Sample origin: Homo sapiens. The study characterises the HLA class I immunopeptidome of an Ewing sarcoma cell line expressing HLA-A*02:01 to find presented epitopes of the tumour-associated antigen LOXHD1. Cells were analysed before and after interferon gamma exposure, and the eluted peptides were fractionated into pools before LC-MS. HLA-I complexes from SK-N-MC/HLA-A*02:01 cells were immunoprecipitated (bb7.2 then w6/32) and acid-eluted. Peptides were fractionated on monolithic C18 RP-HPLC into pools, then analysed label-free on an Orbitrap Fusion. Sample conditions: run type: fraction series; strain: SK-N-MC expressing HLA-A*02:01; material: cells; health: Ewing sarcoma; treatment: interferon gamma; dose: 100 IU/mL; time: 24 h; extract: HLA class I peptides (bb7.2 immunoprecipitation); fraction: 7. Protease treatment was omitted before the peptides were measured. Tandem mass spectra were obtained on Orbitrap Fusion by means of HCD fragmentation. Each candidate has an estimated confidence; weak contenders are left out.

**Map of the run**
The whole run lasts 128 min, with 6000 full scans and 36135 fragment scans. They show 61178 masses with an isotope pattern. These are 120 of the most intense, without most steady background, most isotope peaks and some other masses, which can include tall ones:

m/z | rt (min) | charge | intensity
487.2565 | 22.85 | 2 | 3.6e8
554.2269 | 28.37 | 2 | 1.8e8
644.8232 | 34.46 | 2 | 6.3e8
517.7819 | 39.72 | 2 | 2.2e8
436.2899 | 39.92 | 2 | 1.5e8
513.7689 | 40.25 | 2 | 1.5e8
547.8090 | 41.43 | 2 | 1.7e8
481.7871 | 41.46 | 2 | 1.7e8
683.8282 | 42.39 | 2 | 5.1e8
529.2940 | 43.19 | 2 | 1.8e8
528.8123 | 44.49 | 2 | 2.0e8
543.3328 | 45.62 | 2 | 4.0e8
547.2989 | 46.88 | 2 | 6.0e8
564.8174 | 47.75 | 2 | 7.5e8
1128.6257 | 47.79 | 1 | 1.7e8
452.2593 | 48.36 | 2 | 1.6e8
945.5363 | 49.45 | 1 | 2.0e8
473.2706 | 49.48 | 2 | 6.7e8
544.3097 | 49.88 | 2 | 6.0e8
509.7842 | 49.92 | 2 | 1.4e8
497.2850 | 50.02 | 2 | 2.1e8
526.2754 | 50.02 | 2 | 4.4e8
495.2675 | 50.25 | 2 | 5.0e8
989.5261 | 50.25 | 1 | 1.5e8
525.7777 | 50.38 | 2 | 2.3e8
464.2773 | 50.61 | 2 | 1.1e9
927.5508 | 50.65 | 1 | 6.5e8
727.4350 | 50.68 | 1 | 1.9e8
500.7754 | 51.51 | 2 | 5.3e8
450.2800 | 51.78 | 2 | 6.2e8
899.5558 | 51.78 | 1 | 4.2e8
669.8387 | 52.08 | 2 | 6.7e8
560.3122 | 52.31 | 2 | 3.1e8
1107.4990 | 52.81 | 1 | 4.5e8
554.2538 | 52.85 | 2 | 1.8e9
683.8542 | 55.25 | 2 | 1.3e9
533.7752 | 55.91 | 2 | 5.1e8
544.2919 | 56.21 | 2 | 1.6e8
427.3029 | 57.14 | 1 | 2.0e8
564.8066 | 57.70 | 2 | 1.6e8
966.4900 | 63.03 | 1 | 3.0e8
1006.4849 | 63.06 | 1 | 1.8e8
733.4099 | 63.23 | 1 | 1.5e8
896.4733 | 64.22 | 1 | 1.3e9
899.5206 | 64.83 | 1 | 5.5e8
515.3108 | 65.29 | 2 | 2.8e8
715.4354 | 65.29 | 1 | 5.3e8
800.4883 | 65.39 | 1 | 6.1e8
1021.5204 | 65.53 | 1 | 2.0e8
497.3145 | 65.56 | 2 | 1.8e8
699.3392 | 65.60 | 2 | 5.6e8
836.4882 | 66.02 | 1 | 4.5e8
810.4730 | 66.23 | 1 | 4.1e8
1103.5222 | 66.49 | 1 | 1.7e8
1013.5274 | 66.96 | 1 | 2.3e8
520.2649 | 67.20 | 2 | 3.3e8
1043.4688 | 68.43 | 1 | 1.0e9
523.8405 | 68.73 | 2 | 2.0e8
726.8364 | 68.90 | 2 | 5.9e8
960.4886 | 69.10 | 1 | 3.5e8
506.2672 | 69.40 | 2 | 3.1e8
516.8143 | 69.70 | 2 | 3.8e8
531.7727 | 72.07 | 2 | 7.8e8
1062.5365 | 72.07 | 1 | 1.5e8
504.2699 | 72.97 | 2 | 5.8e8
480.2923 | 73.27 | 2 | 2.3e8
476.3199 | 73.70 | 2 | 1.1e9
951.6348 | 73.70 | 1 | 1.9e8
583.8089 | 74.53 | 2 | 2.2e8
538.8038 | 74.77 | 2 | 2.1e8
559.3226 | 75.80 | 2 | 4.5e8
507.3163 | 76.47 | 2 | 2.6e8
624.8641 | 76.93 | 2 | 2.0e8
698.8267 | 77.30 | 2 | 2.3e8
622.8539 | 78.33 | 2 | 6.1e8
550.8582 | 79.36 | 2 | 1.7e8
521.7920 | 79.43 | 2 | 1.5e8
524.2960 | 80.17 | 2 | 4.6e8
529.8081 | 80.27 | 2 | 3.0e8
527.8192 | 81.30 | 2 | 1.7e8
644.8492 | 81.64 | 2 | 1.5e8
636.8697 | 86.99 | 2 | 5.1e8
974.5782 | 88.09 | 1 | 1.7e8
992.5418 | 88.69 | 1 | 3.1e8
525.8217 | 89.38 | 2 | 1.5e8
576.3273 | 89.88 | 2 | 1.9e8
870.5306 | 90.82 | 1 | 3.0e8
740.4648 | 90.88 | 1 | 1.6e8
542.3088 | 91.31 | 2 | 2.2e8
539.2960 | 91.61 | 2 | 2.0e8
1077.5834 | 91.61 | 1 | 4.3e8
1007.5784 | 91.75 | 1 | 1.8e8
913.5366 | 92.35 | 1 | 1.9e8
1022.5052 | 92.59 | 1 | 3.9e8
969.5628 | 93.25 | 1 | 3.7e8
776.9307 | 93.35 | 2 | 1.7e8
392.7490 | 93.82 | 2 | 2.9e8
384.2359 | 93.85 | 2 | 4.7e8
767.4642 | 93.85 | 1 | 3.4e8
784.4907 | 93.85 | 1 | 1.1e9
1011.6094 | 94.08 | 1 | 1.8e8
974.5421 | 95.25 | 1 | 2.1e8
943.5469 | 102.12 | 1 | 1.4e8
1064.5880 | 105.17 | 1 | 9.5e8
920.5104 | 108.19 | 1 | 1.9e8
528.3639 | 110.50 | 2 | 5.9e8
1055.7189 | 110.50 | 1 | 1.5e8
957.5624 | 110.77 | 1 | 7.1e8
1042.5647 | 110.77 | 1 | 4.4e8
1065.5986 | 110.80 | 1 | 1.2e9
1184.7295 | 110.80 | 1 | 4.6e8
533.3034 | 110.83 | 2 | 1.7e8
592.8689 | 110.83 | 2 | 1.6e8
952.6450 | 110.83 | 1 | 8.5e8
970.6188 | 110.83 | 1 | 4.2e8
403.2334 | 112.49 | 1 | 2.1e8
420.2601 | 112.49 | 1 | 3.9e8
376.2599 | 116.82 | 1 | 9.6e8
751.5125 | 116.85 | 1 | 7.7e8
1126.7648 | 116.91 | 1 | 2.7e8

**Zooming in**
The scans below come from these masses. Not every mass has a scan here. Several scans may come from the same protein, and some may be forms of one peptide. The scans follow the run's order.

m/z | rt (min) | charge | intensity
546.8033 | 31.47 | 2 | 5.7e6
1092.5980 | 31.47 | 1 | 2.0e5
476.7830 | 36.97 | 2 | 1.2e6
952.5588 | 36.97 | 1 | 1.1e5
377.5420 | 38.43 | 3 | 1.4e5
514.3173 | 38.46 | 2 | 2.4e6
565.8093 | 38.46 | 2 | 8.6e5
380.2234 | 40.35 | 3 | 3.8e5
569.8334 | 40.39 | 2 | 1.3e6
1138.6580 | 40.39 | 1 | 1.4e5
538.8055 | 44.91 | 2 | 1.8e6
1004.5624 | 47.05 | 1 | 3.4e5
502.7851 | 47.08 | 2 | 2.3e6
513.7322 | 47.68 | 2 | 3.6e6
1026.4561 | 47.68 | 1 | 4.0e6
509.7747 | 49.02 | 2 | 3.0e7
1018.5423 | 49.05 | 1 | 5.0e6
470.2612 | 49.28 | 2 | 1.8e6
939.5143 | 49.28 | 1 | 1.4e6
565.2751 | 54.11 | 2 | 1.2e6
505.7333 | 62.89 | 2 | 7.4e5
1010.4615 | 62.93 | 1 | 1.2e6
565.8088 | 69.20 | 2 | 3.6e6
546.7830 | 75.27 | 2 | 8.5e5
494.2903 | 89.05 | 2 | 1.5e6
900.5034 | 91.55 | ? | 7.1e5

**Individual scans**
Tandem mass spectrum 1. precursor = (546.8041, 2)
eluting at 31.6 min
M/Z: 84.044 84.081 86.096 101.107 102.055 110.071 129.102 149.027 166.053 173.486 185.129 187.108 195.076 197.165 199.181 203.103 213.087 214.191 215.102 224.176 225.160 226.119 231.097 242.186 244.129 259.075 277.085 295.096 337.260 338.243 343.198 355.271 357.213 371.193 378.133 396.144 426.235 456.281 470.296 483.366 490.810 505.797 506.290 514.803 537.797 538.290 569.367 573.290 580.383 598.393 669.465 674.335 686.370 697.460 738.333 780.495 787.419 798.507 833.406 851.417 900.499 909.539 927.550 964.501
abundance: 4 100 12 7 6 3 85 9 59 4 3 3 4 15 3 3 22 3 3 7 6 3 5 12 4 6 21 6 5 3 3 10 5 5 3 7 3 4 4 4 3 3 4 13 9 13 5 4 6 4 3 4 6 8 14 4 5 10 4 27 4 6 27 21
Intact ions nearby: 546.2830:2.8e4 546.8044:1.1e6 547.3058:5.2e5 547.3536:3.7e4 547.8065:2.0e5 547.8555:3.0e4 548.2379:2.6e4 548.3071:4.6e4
Peak assignments:
166.053: y1 +M(+15.99)
295.096: y2 +E
396.144: y3 +T
738.333: y6 +KDV
851.417: y7 +I
964.501: y8 +L
242.186: b2 +KL
355.271: b3 +I
483.366: b4 +K
598.393: b5 +D
697.460: b6 +V
798.507: b7 +T
927.550: b8 +E
231.097: y2-CH4SO
277.085: y2-H2O
378.133: y3-H2O
674.335: y6-CH4SO
787.419: y7-CH4SO
833.406: y7-H2O
900.499: y8-CH4SO
224.176: b2-H2O
225.160: b2-NH3
337.260: b3-H2O
338.243: b3-NH3
580.383: b5-H2O
780.495: b7-H2O
909.539: b8-H2O
101.107: a1
214.191: a2
669.465: a6
514.803: precursor-CH4SO 2+
537.797: precursor-H2O 2+
538.290: precursor-NH3 2+
187.108: int(DV-CO)
215.102: int(DV)
244.129: int(KD)
343.198: int(KDV)
357.213: int(IKD)
456.281: int(IKDV)
470.296: int(LIKD)
84.044: immonium E-H2O
84.081: immonium K-NH3
86.096: immonium L/I
102.055: immonium E
Sequences that fit: {"KLIKDVTEM(+15.99)": "99%"}
From: Laminin subunit beta-1 (LAMB1, P07942)

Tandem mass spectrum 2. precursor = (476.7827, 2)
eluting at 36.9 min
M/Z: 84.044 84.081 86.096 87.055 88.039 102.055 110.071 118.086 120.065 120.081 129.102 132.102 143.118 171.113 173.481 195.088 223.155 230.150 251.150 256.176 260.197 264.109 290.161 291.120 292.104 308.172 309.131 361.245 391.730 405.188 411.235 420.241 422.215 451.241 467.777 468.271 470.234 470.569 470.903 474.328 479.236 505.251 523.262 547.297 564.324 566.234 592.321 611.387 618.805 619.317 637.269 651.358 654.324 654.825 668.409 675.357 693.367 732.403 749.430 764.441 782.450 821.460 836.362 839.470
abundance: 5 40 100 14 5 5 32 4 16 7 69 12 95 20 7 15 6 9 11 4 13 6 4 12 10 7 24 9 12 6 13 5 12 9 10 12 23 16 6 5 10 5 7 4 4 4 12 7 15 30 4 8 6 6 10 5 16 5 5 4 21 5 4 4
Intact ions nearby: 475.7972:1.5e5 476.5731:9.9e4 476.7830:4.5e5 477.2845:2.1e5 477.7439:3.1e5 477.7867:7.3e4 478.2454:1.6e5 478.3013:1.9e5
Peak assignments:
132.102: y1 +L
260.197: y2 +K
361.245: y3 +T
474.328: y4 +L
611.387: y5 +H
668.409: y6 +G
782.450: y7 +N
391.730: y7 2+
171.113: b2 +GL
479.236: b5 +NGH
592.321: b6 +L
693.367: b7 +T
821.460: b8 +K
411.235: b8 2+
764.441: y7-H2O
675.357: b7-H2O
143.118: a2
451.241: a5
564.324: a6
467.777: precursor-H2O 2+
468.271: precursor-NH3 2+
195.088: int(GH)
223.155: int(HL-CO)
230.150: int(TK)
251.150: int(HL)
308.172: int(GHL)
309.131: int(NGH)
422.215: int(LNGH)
84.081: immonium K-NH3
86.096: immonium L/I
87.055: immonium N
110.071: immonium H
Sequences that fit: {"GLNGHLTKL": "99%"}
From: Anaphase-promoting complex subunit 1 (ANAPC1, Q9H1A4)

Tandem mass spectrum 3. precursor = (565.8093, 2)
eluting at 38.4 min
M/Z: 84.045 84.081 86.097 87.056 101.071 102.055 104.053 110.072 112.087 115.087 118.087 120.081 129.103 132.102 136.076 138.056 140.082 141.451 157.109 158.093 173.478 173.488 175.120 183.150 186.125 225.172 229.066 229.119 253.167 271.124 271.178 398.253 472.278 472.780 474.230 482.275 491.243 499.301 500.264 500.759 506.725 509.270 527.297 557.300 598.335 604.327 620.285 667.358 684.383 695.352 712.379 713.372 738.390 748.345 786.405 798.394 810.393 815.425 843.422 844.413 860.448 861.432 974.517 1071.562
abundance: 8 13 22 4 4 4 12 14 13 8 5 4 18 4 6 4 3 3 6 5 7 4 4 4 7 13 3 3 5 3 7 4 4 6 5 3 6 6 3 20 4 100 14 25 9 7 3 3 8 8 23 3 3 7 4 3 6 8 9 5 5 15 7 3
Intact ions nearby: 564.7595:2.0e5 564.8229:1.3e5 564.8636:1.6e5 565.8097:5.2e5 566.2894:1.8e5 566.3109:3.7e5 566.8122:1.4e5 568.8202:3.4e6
Peak assignments:
132.102: y1 +L
604.327: y5
861.432: y7 +QE
974.517: y8 +L
398.253: b3 +RLQ
527.297: b4 +E
598.335: b5 +A
712.379: b6 +N
843.422: b7 +M
500.264: b8 2+ +R
271.178: y2-NH3
253.167: b2-NH3
695.352: b6-NH3
499.301: a4
684.383: a6
815.425: a7
557.300: precursor-NH3 2+
84.045: immonium E-H2O
86.097: immonium L/I
87.056: immonium N
101.071: immonium Q
102.055: immonium E
104.053: immonium M
112.087: immonium R-NH3
Sequences that fit: {"RLQEANMRL": "99%"}
From: Rab GTPase-activating protein 1 (RABGAP1, Q9Y3P9)

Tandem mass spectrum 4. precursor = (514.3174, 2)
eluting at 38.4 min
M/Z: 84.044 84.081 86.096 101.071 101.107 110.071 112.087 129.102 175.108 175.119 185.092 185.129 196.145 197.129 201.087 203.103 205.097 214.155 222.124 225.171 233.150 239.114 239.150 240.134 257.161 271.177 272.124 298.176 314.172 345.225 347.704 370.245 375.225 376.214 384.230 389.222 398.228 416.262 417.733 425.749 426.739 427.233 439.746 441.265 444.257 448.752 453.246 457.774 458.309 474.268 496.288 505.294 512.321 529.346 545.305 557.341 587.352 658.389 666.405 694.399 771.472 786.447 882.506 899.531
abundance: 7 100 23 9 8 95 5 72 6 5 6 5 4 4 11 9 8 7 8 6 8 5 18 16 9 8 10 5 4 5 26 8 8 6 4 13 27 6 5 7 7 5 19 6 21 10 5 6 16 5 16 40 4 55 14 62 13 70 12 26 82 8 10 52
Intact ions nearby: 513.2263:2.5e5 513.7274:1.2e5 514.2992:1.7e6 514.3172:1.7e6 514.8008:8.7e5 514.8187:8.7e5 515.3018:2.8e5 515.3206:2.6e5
Peak assignments:
458.309: y4
587.352: y5 +E
658.389: y6 +A
771.472: y7 +I
899.531: y8 +Q
257.161: b2 +KQ
370.245: b3 +I
271.177: y2-NH3
882.506: y8-NH3
441.265: y8-H2O 2+
239.150: b2-H2O
240.134: b2-NH3
101.107: a1
272.124: int(AEA)
314.172: int(IAE)
84.044: immonium E-H2O
84.081: immonium K-NH3
86.096: immonium L/I
101.071: immonium Q
112.087: immonium R-NH3
Sequences that fit: {"KQIAEAVRL": "98%"}
From: Mitofusin-2 (MFN2, O95140)

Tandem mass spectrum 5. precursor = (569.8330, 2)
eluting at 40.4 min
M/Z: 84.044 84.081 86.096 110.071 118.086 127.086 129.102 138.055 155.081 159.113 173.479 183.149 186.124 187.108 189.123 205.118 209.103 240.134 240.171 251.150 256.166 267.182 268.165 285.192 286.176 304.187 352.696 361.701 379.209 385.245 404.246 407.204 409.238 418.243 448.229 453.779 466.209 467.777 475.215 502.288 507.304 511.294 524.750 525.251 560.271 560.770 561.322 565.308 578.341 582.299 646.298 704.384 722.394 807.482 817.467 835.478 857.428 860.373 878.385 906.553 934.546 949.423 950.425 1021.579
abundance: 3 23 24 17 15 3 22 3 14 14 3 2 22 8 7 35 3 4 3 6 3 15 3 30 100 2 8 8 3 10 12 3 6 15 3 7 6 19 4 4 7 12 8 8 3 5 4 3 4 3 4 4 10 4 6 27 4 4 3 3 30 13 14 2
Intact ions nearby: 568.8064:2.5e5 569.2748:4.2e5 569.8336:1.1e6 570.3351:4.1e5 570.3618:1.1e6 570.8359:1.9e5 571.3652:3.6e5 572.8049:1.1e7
Peak assignments:
118.086: y1 +V
205.118: y2 +S
304.187: y3 +V
561.322: y6 +GSL
507.304: b4
578.341: b5 +A
722.394: b7 +GS
361.701: b7 2+
835.478: b8 +L
418.243: b8 2+
934.546: b9 +V
467.777: b9 2+
1021.579: b10 +S
511.294: b10 2+
187.108: y2-H2O
286.176: y3-H2O
240.134: b2-NH3
704.384: b7-H2O
352.696: b7-H2O 2+
817.467: b8-H2O
409.238: b8-H2O 2+
502.288: b10-H2O 2+
807.482: a8
906.553: a9
209.103: int(HA)
251.150: int(LH)
379.209: int(QLH)
84.044: immonium Q-NH3
84.081: immonium K-NH3
86.096: immonium L/I
110.071: immonium H
Sequences that fit: {"KQLHAGSLVSV": "99%"}
From: Mitofusin-2 (MFN2, O95140)

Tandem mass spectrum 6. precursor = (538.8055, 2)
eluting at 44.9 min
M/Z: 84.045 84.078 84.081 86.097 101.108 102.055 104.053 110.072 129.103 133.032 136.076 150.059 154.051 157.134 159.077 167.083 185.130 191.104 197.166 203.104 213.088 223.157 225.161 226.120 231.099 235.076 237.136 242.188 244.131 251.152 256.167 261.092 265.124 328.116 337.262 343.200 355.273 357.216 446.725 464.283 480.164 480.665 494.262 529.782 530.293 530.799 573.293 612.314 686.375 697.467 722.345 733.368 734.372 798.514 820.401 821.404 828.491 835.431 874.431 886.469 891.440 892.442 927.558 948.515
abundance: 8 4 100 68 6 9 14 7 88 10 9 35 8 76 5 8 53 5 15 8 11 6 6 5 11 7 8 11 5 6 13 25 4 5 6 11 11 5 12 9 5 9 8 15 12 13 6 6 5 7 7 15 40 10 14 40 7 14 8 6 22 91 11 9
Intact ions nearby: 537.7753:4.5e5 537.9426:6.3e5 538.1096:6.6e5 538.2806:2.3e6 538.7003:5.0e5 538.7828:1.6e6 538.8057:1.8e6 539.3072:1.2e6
Relative to scan 1, the neutral mass is about 16.00 Da lighter. Recurring here: that scan's b2, b3, b6, b7 and b8. Moved by the same mass: that scan's y1 to 150.059, y6 to 722.345, y7 to 835.431, y8 to 948.515.
Peak assignments:
150.059: y1 +M
722.345: y6
835.431: y7 +I
948.515: y8 +L
242.188: b2 +KL
355.273: b3 +I
697.467: b6 +KDV
798.514: b7 +T
927.558: b8 +E
464.283: b8 2+
261.092: y2-H2O
225.161: b2-NH3
337.262: b3-H2O
101.108: a1
530.293: precursor-NH3 2+
343.200: int(KDV)
357.216: int(IKD)
84.045: immonium E-H2O
84.081: immonium K-NH3
86.097: immonium L/I
102.055: immonium E
104.053: immonium M
530.799: precursor-NH3 2+ iso1
Sequences that fit: {"KLIKDVTEM": "99%"}
From: Laminin subunit beta-1 (LAMB1, P07942)

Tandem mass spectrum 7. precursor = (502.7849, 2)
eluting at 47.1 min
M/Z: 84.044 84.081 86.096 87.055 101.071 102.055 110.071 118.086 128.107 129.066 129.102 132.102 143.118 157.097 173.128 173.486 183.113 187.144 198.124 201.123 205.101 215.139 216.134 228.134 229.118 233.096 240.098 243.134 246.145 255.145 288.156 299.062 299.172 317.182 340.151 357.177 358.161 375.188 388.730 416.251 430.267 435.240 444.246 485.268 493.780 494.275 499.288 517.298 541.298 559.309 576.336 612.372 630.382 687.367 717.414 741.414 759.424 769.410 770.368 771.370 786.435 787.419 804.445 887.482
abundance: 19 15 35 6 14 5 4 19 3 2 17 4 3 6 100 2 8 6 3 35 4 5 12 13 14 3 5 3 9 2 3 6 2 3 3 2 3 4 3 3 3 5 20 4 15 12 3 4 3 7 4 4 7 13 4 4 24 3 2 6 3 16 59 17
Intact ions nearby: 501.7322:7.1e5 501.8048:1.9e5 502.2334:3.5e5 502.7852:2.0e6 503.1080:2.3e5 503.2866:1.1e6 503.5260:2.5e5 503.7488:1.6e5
Peak assignments:
118.086: y1 +V
246.145: y2 +Q
375.188: y3 +E
717.414: y6 +KTL
804.445: y7 +S
201.123: b2 +SL
288.156: b3 +S
416.251: b4 +K
517.298: b5 +T
630.382: b6 +L
759.424: b7 +E
887.482: b8 +Q
444.246: b8 2+
228.134: y2-H2O
229.118: y2-NH3
357.177: y3-H2O
358.161: y3-NH3
786.435: y7-H2O
787.419: y7-NH3
183.113: b2-H2O
499.288: b5-H2O
612.372: b6-H2O
741.414: b7-H2O
435.240: b8-H2O 2+
173.128: a2
493.780: precursor-H2O 2+
494.275: precursor-NH3 2+
187.144: int(TL-CO)
198.124: int(SK-H2O)
215.139: int(TL)
216.134: int(SK)
243.134: int(LE)
299.172: int(SKT-H2O)
317.182: int(SKT)
430.267: int(LSKT)
84.044: immonium E-H2O
84.081: immonium K-NH3
86.096: immonium L/I
101.071: immonium Q
102.055: immonium E
Sequences that fit: {"SLSKTLEQV": "99%"}
From: A-kinase anchor protein 10, mitochondrial (AKAP10, O43572)

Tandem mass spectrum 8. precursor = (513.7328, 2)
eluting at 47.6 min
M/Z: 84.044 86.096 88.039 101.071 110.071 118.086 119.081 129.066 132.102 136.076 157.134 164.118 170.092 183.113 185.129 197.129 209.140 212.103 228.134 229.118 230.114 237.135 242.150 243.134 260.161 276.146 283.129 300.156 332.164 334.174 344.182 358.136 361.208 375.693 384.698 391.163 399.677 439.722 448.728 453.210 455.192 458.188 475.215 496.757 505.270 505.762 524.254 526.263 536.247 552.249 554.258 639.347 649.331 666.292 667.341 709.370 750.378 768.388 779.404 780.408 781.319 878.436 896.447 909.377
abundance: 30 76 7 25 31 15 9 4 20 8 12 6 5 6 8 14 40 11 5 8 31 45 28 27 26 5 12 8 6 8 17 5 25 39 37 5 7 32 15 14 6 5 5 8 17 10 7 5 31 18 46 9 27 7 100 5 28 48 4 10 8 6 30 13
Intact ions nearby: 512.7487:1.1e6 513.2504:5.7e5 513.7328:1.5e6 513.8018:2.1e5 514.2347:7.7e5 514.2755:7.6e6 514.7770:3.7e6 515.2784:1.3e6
Peak assignments:
118.086: y1 +V
475.215: y4 +NDQ
185.129: b2 +AL
332.164: b3 +M(+15.99)
552.249: b5 +GY
666.292: b6 +N
781.319: b7 +D
909.377: b8 +Q
228.134: y2-H2O
229.118: y2-NH3
458.188: y4-NH3
157.134: a2
524.254: a5
84.044: immonium Q-NH3
86.096: immonium L/I
88.039: immonium D
101.071: immonium Q
136.076: immonium Y
Sequences that fit: {"ALM(+15.99)GYNDQV": "99%"}
From: Mitofusin-2 (MFN2, O95140)

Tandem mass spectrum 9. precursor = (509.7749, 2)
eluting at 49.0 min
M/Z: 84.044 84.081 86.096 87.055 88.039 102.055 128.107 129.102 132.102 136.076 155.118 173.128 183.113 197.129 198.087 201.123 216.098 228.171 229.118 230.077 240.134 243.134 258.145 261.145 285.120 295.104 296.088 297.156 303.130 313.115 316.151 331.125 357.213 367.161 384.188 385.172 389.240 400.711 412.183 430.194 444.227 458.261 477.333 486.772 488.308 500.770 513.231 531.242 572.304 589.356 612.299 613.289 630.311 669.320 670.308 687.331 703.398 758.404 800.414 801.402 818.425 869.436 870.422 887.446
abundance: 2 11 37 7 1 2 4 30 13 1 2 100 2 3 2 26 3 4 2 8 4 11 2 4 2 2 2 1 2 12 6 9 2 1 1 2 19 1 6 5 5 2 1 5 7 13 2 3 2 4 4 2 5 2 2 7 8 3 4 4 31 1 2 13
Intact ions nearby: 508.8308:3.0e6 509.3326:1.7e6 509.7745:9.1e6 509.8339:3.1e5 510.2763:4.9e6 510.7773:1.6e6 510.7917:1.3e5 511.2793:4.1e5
Peak assignments:
132.102: y1 +L
261.145: y2 +E
389.240: y3 +K
488.308: y4 +V
589.356: y5 +T
703.398: y6 +N
818.425: y7 +D
201.123: b2 +SL
316.151: b3 +D
430.194: b4 +N
531.242: b5 +T
630.311: b6 +V
758.404: b7 +K
887.446: b8 +E
444.227: b8 2+
243.134: y2-H2O
800.414: y7-H2O
801.402: y7-NH3
400.711: y7-H2O 2+
183.113: b2-H2O
412.183: b4-H2O
513.231: b5-H2O
612.299: b6-H2O
613.289: b6-NH3
869.436: b8-H2O
870.422: b8-NH3
173.128: a2
500.770: precursor-H2O 2+
198.087: int(NT-H2O)
216.098: int(NT)
228.171: int(VK)
229.118: int(LD)
230.077: int(DN)
240.134: int(KE-H2O)
258.145: int(KE)
313.115: int(DNT-H2O)
331.125: int(DNT)
357.213: int(VKE)
458.261: int(TVKE)
84.044: immonium E-H2O
84.081: immonium K-NH3
86.096: immonium L/I
87.055: immonium N
88.039: immonium D
102.055: immonium E
Sequences that fit: {"SLDNTVKEL": "99%"}
From: Laminin subunit beta-1 (LAMB1, P07942)

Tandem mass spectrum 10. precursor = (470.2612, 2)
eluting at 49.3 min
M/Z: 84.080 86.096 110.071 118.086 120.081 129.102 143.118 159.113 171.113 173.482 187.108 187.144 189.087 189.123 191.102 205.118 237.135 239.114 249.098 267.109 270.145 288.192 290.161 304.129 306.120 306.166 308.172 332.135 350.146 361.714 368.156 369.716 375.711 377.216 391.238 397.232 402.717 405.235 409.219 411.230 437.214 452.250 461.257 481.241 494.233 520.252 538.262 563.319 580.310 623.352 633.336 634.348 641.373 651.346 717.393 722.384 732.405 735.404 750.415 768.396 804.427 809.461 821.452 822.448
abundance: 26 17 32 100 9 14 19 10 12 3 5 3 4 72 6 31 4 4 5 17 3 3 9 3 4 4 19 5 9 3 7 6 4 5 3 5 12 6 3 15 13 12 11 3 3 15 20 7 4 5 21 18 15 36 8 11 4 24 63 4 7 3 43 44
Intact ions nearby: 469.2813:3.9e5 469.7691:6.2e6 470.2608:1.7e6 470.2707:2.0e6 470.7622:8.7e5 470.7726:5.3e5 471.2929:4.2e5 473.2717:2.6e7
Peak assignments:
118.086: y1 +V
205.118: y2 +S
306.166: y3 +T
563.319: b5
735.404: b7 +AT
187.108: y2-H2O
717.393: b7-H2O
804.427: b8-H2O
402.717: b8-H2O 2+
461.257: precursor-H2O 2+
84.080: immonium K-NH3
86.096: immonium L/I
120.081: immonium F
Sequences that fit: {"KLSSFATSV": "98%"}
From: Microtubule-associated protein 1A (MAP1A, P78559)

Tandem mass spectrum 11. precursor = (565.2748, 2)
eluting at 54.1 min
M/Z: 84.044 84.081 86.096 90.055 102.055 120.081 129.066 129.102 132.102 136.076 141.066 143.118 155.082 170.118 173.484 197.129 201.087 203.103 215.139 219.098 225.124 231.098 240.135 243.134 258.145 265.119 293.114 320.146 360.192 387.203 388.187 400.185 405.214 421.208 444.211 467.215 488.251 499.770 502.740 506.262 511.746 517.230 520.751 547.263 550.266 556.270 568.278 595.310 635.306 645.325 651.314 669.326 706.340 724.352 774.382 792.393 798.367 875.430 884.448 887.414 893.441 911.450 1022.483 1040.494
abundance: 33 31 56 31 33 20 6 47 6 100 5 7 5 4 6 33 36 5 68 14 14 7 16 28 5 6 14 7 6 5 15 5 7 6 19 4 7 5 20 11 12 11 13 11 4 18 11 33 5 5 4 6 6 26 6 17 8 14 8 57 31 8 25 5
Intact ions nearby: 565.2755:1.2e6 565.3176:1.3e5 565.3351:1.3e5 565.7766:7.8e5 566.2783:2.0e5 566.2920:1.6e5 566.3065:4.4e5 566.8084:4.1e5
Peak assignments:
90.055: y1 +A
219.098: y2 +E
320.146: y3 +T
467.215: y4 +F
595.310: y5 +K
724.352: y6 +E
887.414: y7 +Y
444.211: y7 2+
243.134: b2 +EL
911.450: b7
1040.494: b8 +E
520.751: b8 2+
201.087: y2-H2O
706.340: y6-H2O
225.124: b2-H2O
388.187: b3-H2O
517.230: b4-H2O
645.325: b5-H2O
792.393: b6-H2O
893.441: b7-H2O
1022.483: b8-H2O
511.746: b8-H2O 2+
102.055: a1
215.139: a2
556.270: precursor-H2O 2+
203.103: int(TE-CO)
231.098: int(TE)
240.135: int(EK-H2O)
258.145: int(EK)
265.119: int(YE-CO)
293.114: int(YE)
387.203: int(EKF-H2O)
405.214: int(EKF)
421.208: int(YEK)
506.262: int(EKFT)
568.278: int(YEKF)
84.044: immonium E-H2O
84.081: immonium K-NH3
86.096: immonium L/I
120.081: immonium F
136.076: immonium Y
Sequences that fit: {"ELYEKFTEA": "99%"}
From: Rho GTPase-activating protein 31 (ARHGAP31, Q2M1Z3)

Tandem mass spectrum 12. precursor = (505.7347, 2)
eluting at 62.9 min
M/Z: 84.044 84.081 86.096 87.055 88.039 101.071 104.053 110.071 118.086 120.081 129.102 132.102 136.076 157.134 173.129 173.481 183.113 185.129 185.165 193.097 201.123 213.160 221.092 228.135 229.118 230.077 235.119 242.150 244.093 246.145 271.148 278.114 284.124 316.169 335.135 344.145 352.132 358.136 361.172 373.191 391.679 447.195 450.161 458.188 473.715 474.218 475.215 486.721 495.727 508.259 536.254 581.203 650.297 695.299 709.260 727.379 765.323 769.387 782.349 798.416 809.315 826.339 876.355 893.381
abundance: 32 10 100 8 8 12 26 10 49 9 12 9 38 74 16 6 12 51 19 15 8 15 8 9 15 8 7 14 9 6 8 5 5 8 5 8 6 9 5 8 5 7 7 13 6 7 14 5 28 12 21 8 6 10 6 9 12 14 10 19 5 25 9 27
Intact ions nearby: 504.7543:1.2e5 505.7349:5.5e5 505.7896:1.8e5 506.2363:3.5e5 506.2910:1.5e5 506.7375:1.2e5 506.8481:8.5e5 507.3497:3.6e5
Against scan 8, the neutral mass is about 16.00 Da lighter. Shared peaks include that scan's b2, y1 and y4. Shifted by that mass: that scan's b3 to 316.169, b5 to 536.254, b6 to 650.297, b7 to 765.323, b8 to 893.381.
Peak assignments:
118.086: y1 +V
246.145: y2 +Q
361.172: y3 +D
475.215: y4 +N
695.299: y6 +GY
826.339: y7 +M
185.129: b2 +AL
316.169: b3 +M
373.191: b4 +G
536.254: b5 +Y
650.297: b6 +N
765.323: b7 +D
893.381: b8 +Q
228.135: y2-H2O
229.118: y2-NH3
344.145: y3-NH3
458.188: y4-NH3
809.315: y7-NH3
876.355: b8-NH3
157.134: a2
508.259: a5
193.097: int(GY-CO)
221.092: int(GY)
230.077: int(ND)
244.093: int(DQ)
278.114: int(YN)
335.135: int(GYN)
352.132: int(MGY)
358.136: int(NDQ)
450.161: int(GYND)
84.044: immonium Q-NH3
86.096: immonium L/I
87.055: immonium N
88.039: immonium D
101.071: immonium Q
104.053: immonium M
136.076: immonium Y
Sequences that fit: {"ALMGYNDQV": "99%"}
From: Mitofusin-2 (MFN2, O95140)

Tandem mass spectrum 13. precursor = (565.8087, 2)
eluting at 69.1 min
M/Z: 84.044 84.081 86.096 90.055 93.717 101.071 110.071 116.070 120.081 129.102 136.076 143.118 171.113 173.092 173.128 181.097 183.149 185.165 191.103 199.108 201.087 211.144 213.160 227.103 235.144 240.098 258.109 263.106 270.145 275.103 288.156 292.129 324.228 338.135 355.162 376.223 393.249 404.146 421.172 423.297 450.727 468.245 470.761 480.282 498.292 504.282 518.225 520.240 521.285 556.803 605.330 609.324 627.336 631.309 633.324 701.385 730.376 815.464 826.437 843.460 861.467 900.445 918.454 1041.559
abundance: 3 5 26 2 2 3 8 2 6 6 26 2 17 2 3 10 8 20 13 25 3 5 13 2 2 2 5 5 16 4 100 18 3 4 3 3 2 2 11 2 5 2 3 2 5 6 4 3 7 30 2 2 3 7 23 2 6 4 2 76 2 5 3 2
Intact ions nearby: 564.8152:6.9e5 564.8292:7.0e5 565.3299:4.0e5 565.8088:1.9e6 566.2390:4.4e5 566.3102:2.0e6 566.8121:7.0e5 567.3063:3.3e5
Peak assignments:
90.055: y1 +A
191.103: y2 +T
288.156: y3 +P
498.292: y5 +PI
627.336: y6 +E
918.454: y8 +YQ
213.160: b2 +LV
376.223: b3 +Y
504.282: b4 +Q
633.324: b5 +E
730.376: b6 +P
843.460: b7 +I
1041.559: b9 +PT
173.092: y2-H2O
270.145: y3-H2O
480.282: y5-H2O
609.324: y6-H2O
900.445: y8-H2O
826.437: b7-NH3
185.165: a2
605.330: a5
815.464: a7
556.803: precursor-H2O 2+
171.113: int(PT-CO)
181.097: int(PT-H2O)
183.149: int(PI-CO)
199.108: int(PT)
211.144: int(PI)
227.103: int(EP)
240.098: int(QE-H2O)
258.109: int(QE)
292.129: int(YQ)
355.162: int(QEP)
421.172: int(YQE)
468.245: int(QEPI)
518.225: int(YQEP)
520.240: int(VYQE)
84.044: immonium E-H2O
86.096: immonium L/I
101.071: immonium Q
136.076: immonium Y
Sequences that fit: {"LVYQEPIPTA": "99%"}
From: Proteasome subunit alpha type-2 (PSMA2, P25787)

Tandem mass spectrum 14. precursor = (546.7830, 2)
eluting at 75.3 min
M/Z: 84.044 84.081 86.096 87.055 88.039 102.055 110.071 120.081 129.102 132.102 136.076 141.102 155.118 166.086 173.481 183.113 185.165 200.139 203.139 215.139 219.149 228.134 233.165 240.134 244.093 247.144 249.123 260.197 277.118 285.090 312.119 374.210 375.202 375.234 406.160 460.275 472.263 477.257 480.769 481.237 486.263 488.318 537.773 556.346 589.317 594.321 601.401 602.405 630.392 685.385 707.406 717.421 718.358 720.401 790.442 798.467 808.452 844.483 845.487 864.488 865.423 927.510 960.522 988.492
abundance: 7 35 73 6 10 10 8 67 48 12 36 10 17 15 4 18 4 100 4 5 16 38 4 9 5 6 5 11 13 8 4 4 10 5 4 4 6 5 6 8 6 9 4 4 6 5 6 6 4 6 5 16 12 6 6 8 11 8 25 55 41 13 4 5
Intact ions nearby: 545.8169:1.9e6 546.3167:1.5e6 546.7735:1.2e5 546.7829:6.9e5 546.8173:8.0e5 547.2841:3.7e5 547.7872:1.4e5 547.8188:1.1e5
Peak assignments:
132.102: y1 +L
260.197: y2 +K
460.275: y4 +AE
589.317: y5 +E
718.358: y6 +E
865.423: y7 +F
228.134: b2 +NL
375.202: b3 +F
481.237: b8 2+
87.055: a1
200.139: a2
537.773: precursor-H2O 2+
249.123: int(FE-CO)
277.118: int(FE)
406.160: int(FEE)
84.044: immonium E-H2O
84.081: immonium K-NH3
86.096: immonium L/I
102.055: immonium E
120.081: immonium F
Sequences that fit: {"NLFEEAEKL": "99%"}
From: Laminin subunit beta-1 (LAMB1, P07942)
Further peaks fit a co-eluting peptide: FVNEIISRI (2+), giving b2 247.144, y3 375.234, y4 488.318, y5 601.401, y7 844.483

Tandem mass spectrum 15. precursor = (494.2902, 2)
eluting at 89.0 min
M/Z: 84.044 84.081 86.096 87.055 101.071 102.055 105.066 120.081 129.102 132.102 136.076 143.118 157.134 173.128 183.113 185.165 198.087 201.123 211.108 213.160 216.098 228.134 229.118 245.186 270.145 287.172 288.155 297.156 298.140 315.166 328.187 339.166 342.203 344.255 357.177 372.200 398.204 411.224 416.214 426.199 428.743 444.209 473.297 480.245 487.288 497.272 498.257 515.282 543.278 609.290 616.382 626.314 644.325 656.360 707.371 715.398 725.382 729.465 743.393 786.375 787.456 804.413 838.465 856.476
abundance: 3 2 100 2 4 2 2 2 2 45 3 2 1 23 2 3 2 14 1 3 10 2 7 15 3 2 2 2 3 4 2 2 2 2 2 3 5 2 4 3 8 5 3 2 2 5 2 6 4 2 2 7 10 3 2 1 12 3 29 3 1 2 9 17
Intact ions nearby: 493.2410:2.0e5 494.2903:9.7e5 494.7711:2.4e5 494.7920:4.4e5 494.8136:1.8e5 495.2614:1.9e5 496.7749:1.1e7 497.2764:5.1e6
Peak assignments:
132.102: y1 +L
245.186: y2 +I
344.255: y3 +V
473.297: y4 +E
787.456: y7 +SQV
201.123: b2 +SL
288.155: b3 +S
416.214: b4 +Q
515.282: b5 +V
644.325: b6 +E
743.393: b7 +V
856.476: b8 +I
183.113: b2-H2O
270.145: b3-H2O
398.204: b4-H2O
497.272: b5-H2O
498.257: b5-NH3
626.314: b6-H2O
725.382: b7-H2O
838.465: b8-H2O
173.128: a2
487.288: a5
715.398: a7
185.165: int(VI-CO)
198.087: int(SQ-H2O)
211.108: int(VE-H2O)
213.160: int(VI)
216.098: int(SQ)
228.134: int(QV)
229.118: int(VE)
297.156: int(SQV-H2O)
315.166: int(SQV)
328.187: int(VEV)
339.166: int(QVE-H2O)
342.203: int(EVI)
357.177: int(QVE)
444.209: int(SQVE)
84.044: immonium E-H2O
86.096: immonium L/I
101.071: immonium Q
102.055: immonium E
Sequences that fit: {"SLSQVEVIL": "99%"}
From: Laminin subunit beta-1 (LAMB1, P07942)

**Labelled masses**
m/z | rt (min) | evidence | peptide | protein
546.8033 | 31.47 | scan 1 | KLIKDVTEM(+15.99) | LAMB1
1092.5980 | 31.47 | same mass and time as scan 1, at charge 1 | KLIKDVTEM(+15.99) | LAMB1
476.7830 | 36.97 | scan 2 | GLNGHLTKL | ANAPC1
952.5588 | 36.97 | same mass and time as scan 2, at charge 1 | GLNGHLTKL | ANAPC1
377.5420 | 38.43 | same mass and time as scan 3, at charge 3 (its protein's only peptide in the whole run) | RLQEANMRL | RABGAP1 (rests on one peptide)
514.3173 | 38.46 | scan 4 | KQIAEAVRL | MFN2
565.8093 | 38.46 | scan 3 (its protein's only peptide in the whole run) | RLQEANMRL | RABGAP1 (rests on one peptide)
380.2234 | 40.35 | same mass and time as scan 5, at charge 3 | KQLHAGSLVSV | MFN2
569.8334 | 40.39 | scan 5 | KQLHAGSLVSV | MFN2
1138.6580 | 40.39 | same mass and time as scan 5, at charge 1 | KQLHAGSLVSV | MFN2
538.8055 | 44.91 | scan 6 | KLIKDVTEM | LAMB1
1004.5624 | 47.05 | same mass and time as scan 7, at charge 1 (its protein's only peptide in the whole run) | SLSKTLEQV | AKAP10 (rests on one peptide)
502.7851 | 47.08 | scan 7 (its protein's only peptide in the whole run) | SLSKTLEQV | AKAP10 (rests on one peptide)
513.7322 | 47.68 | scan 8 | ALM(+15.99)GYNDQV | MFN2
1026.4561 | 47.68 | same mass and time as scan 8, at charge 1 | ALM(+15.99)GYNDQV | MFN2
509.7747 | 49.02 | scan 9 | SLDNTVKEL | LAMB1
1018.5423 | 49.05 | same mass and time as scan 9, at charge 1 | SLDNTVKEL | LAMB1
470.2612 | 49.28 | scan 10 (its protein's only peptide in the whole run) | KLSSFATSV | MAP1A (rests on one peptide)
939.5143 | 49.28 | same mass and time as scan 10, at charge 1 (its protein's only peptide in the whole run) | KLSSFATSV | MAP1A (rests on one peptide)
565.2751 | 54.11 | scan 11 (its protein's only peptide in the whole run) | ELYEKFTEA | ARHGAP31 (rests on one peptide)
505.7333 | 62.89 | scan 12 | ALMGYNDQV | MFN2
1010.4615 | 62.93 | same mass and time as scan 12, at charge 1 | ALMGYNDQV | MFN2
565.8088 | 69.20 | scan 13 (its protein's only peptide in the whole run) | LVYQEPIPTA | PSMA2 (rests on one peptide)
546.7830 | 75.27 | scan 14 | NLFEEAEKL | LAMB1
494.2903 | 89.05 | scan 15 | SLSQVEVIL | LAMB1
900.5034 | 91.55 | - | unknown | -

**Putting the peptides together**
- Scans 1, 6, 9, 14 and 15: 4 peptides of Laminin subunit beta-1 (LAMB1, P07942). These scans cover residues 1248-1263, 1294-1302 and 1553-1561 of its 1786 residues.
- Scans 4, 5, 8 and 12: 3 peptides of Mitofusin-2 (MFN2, O95140). These scans cover residues 171-181, 366-374 and 565-573 of its 757 residues.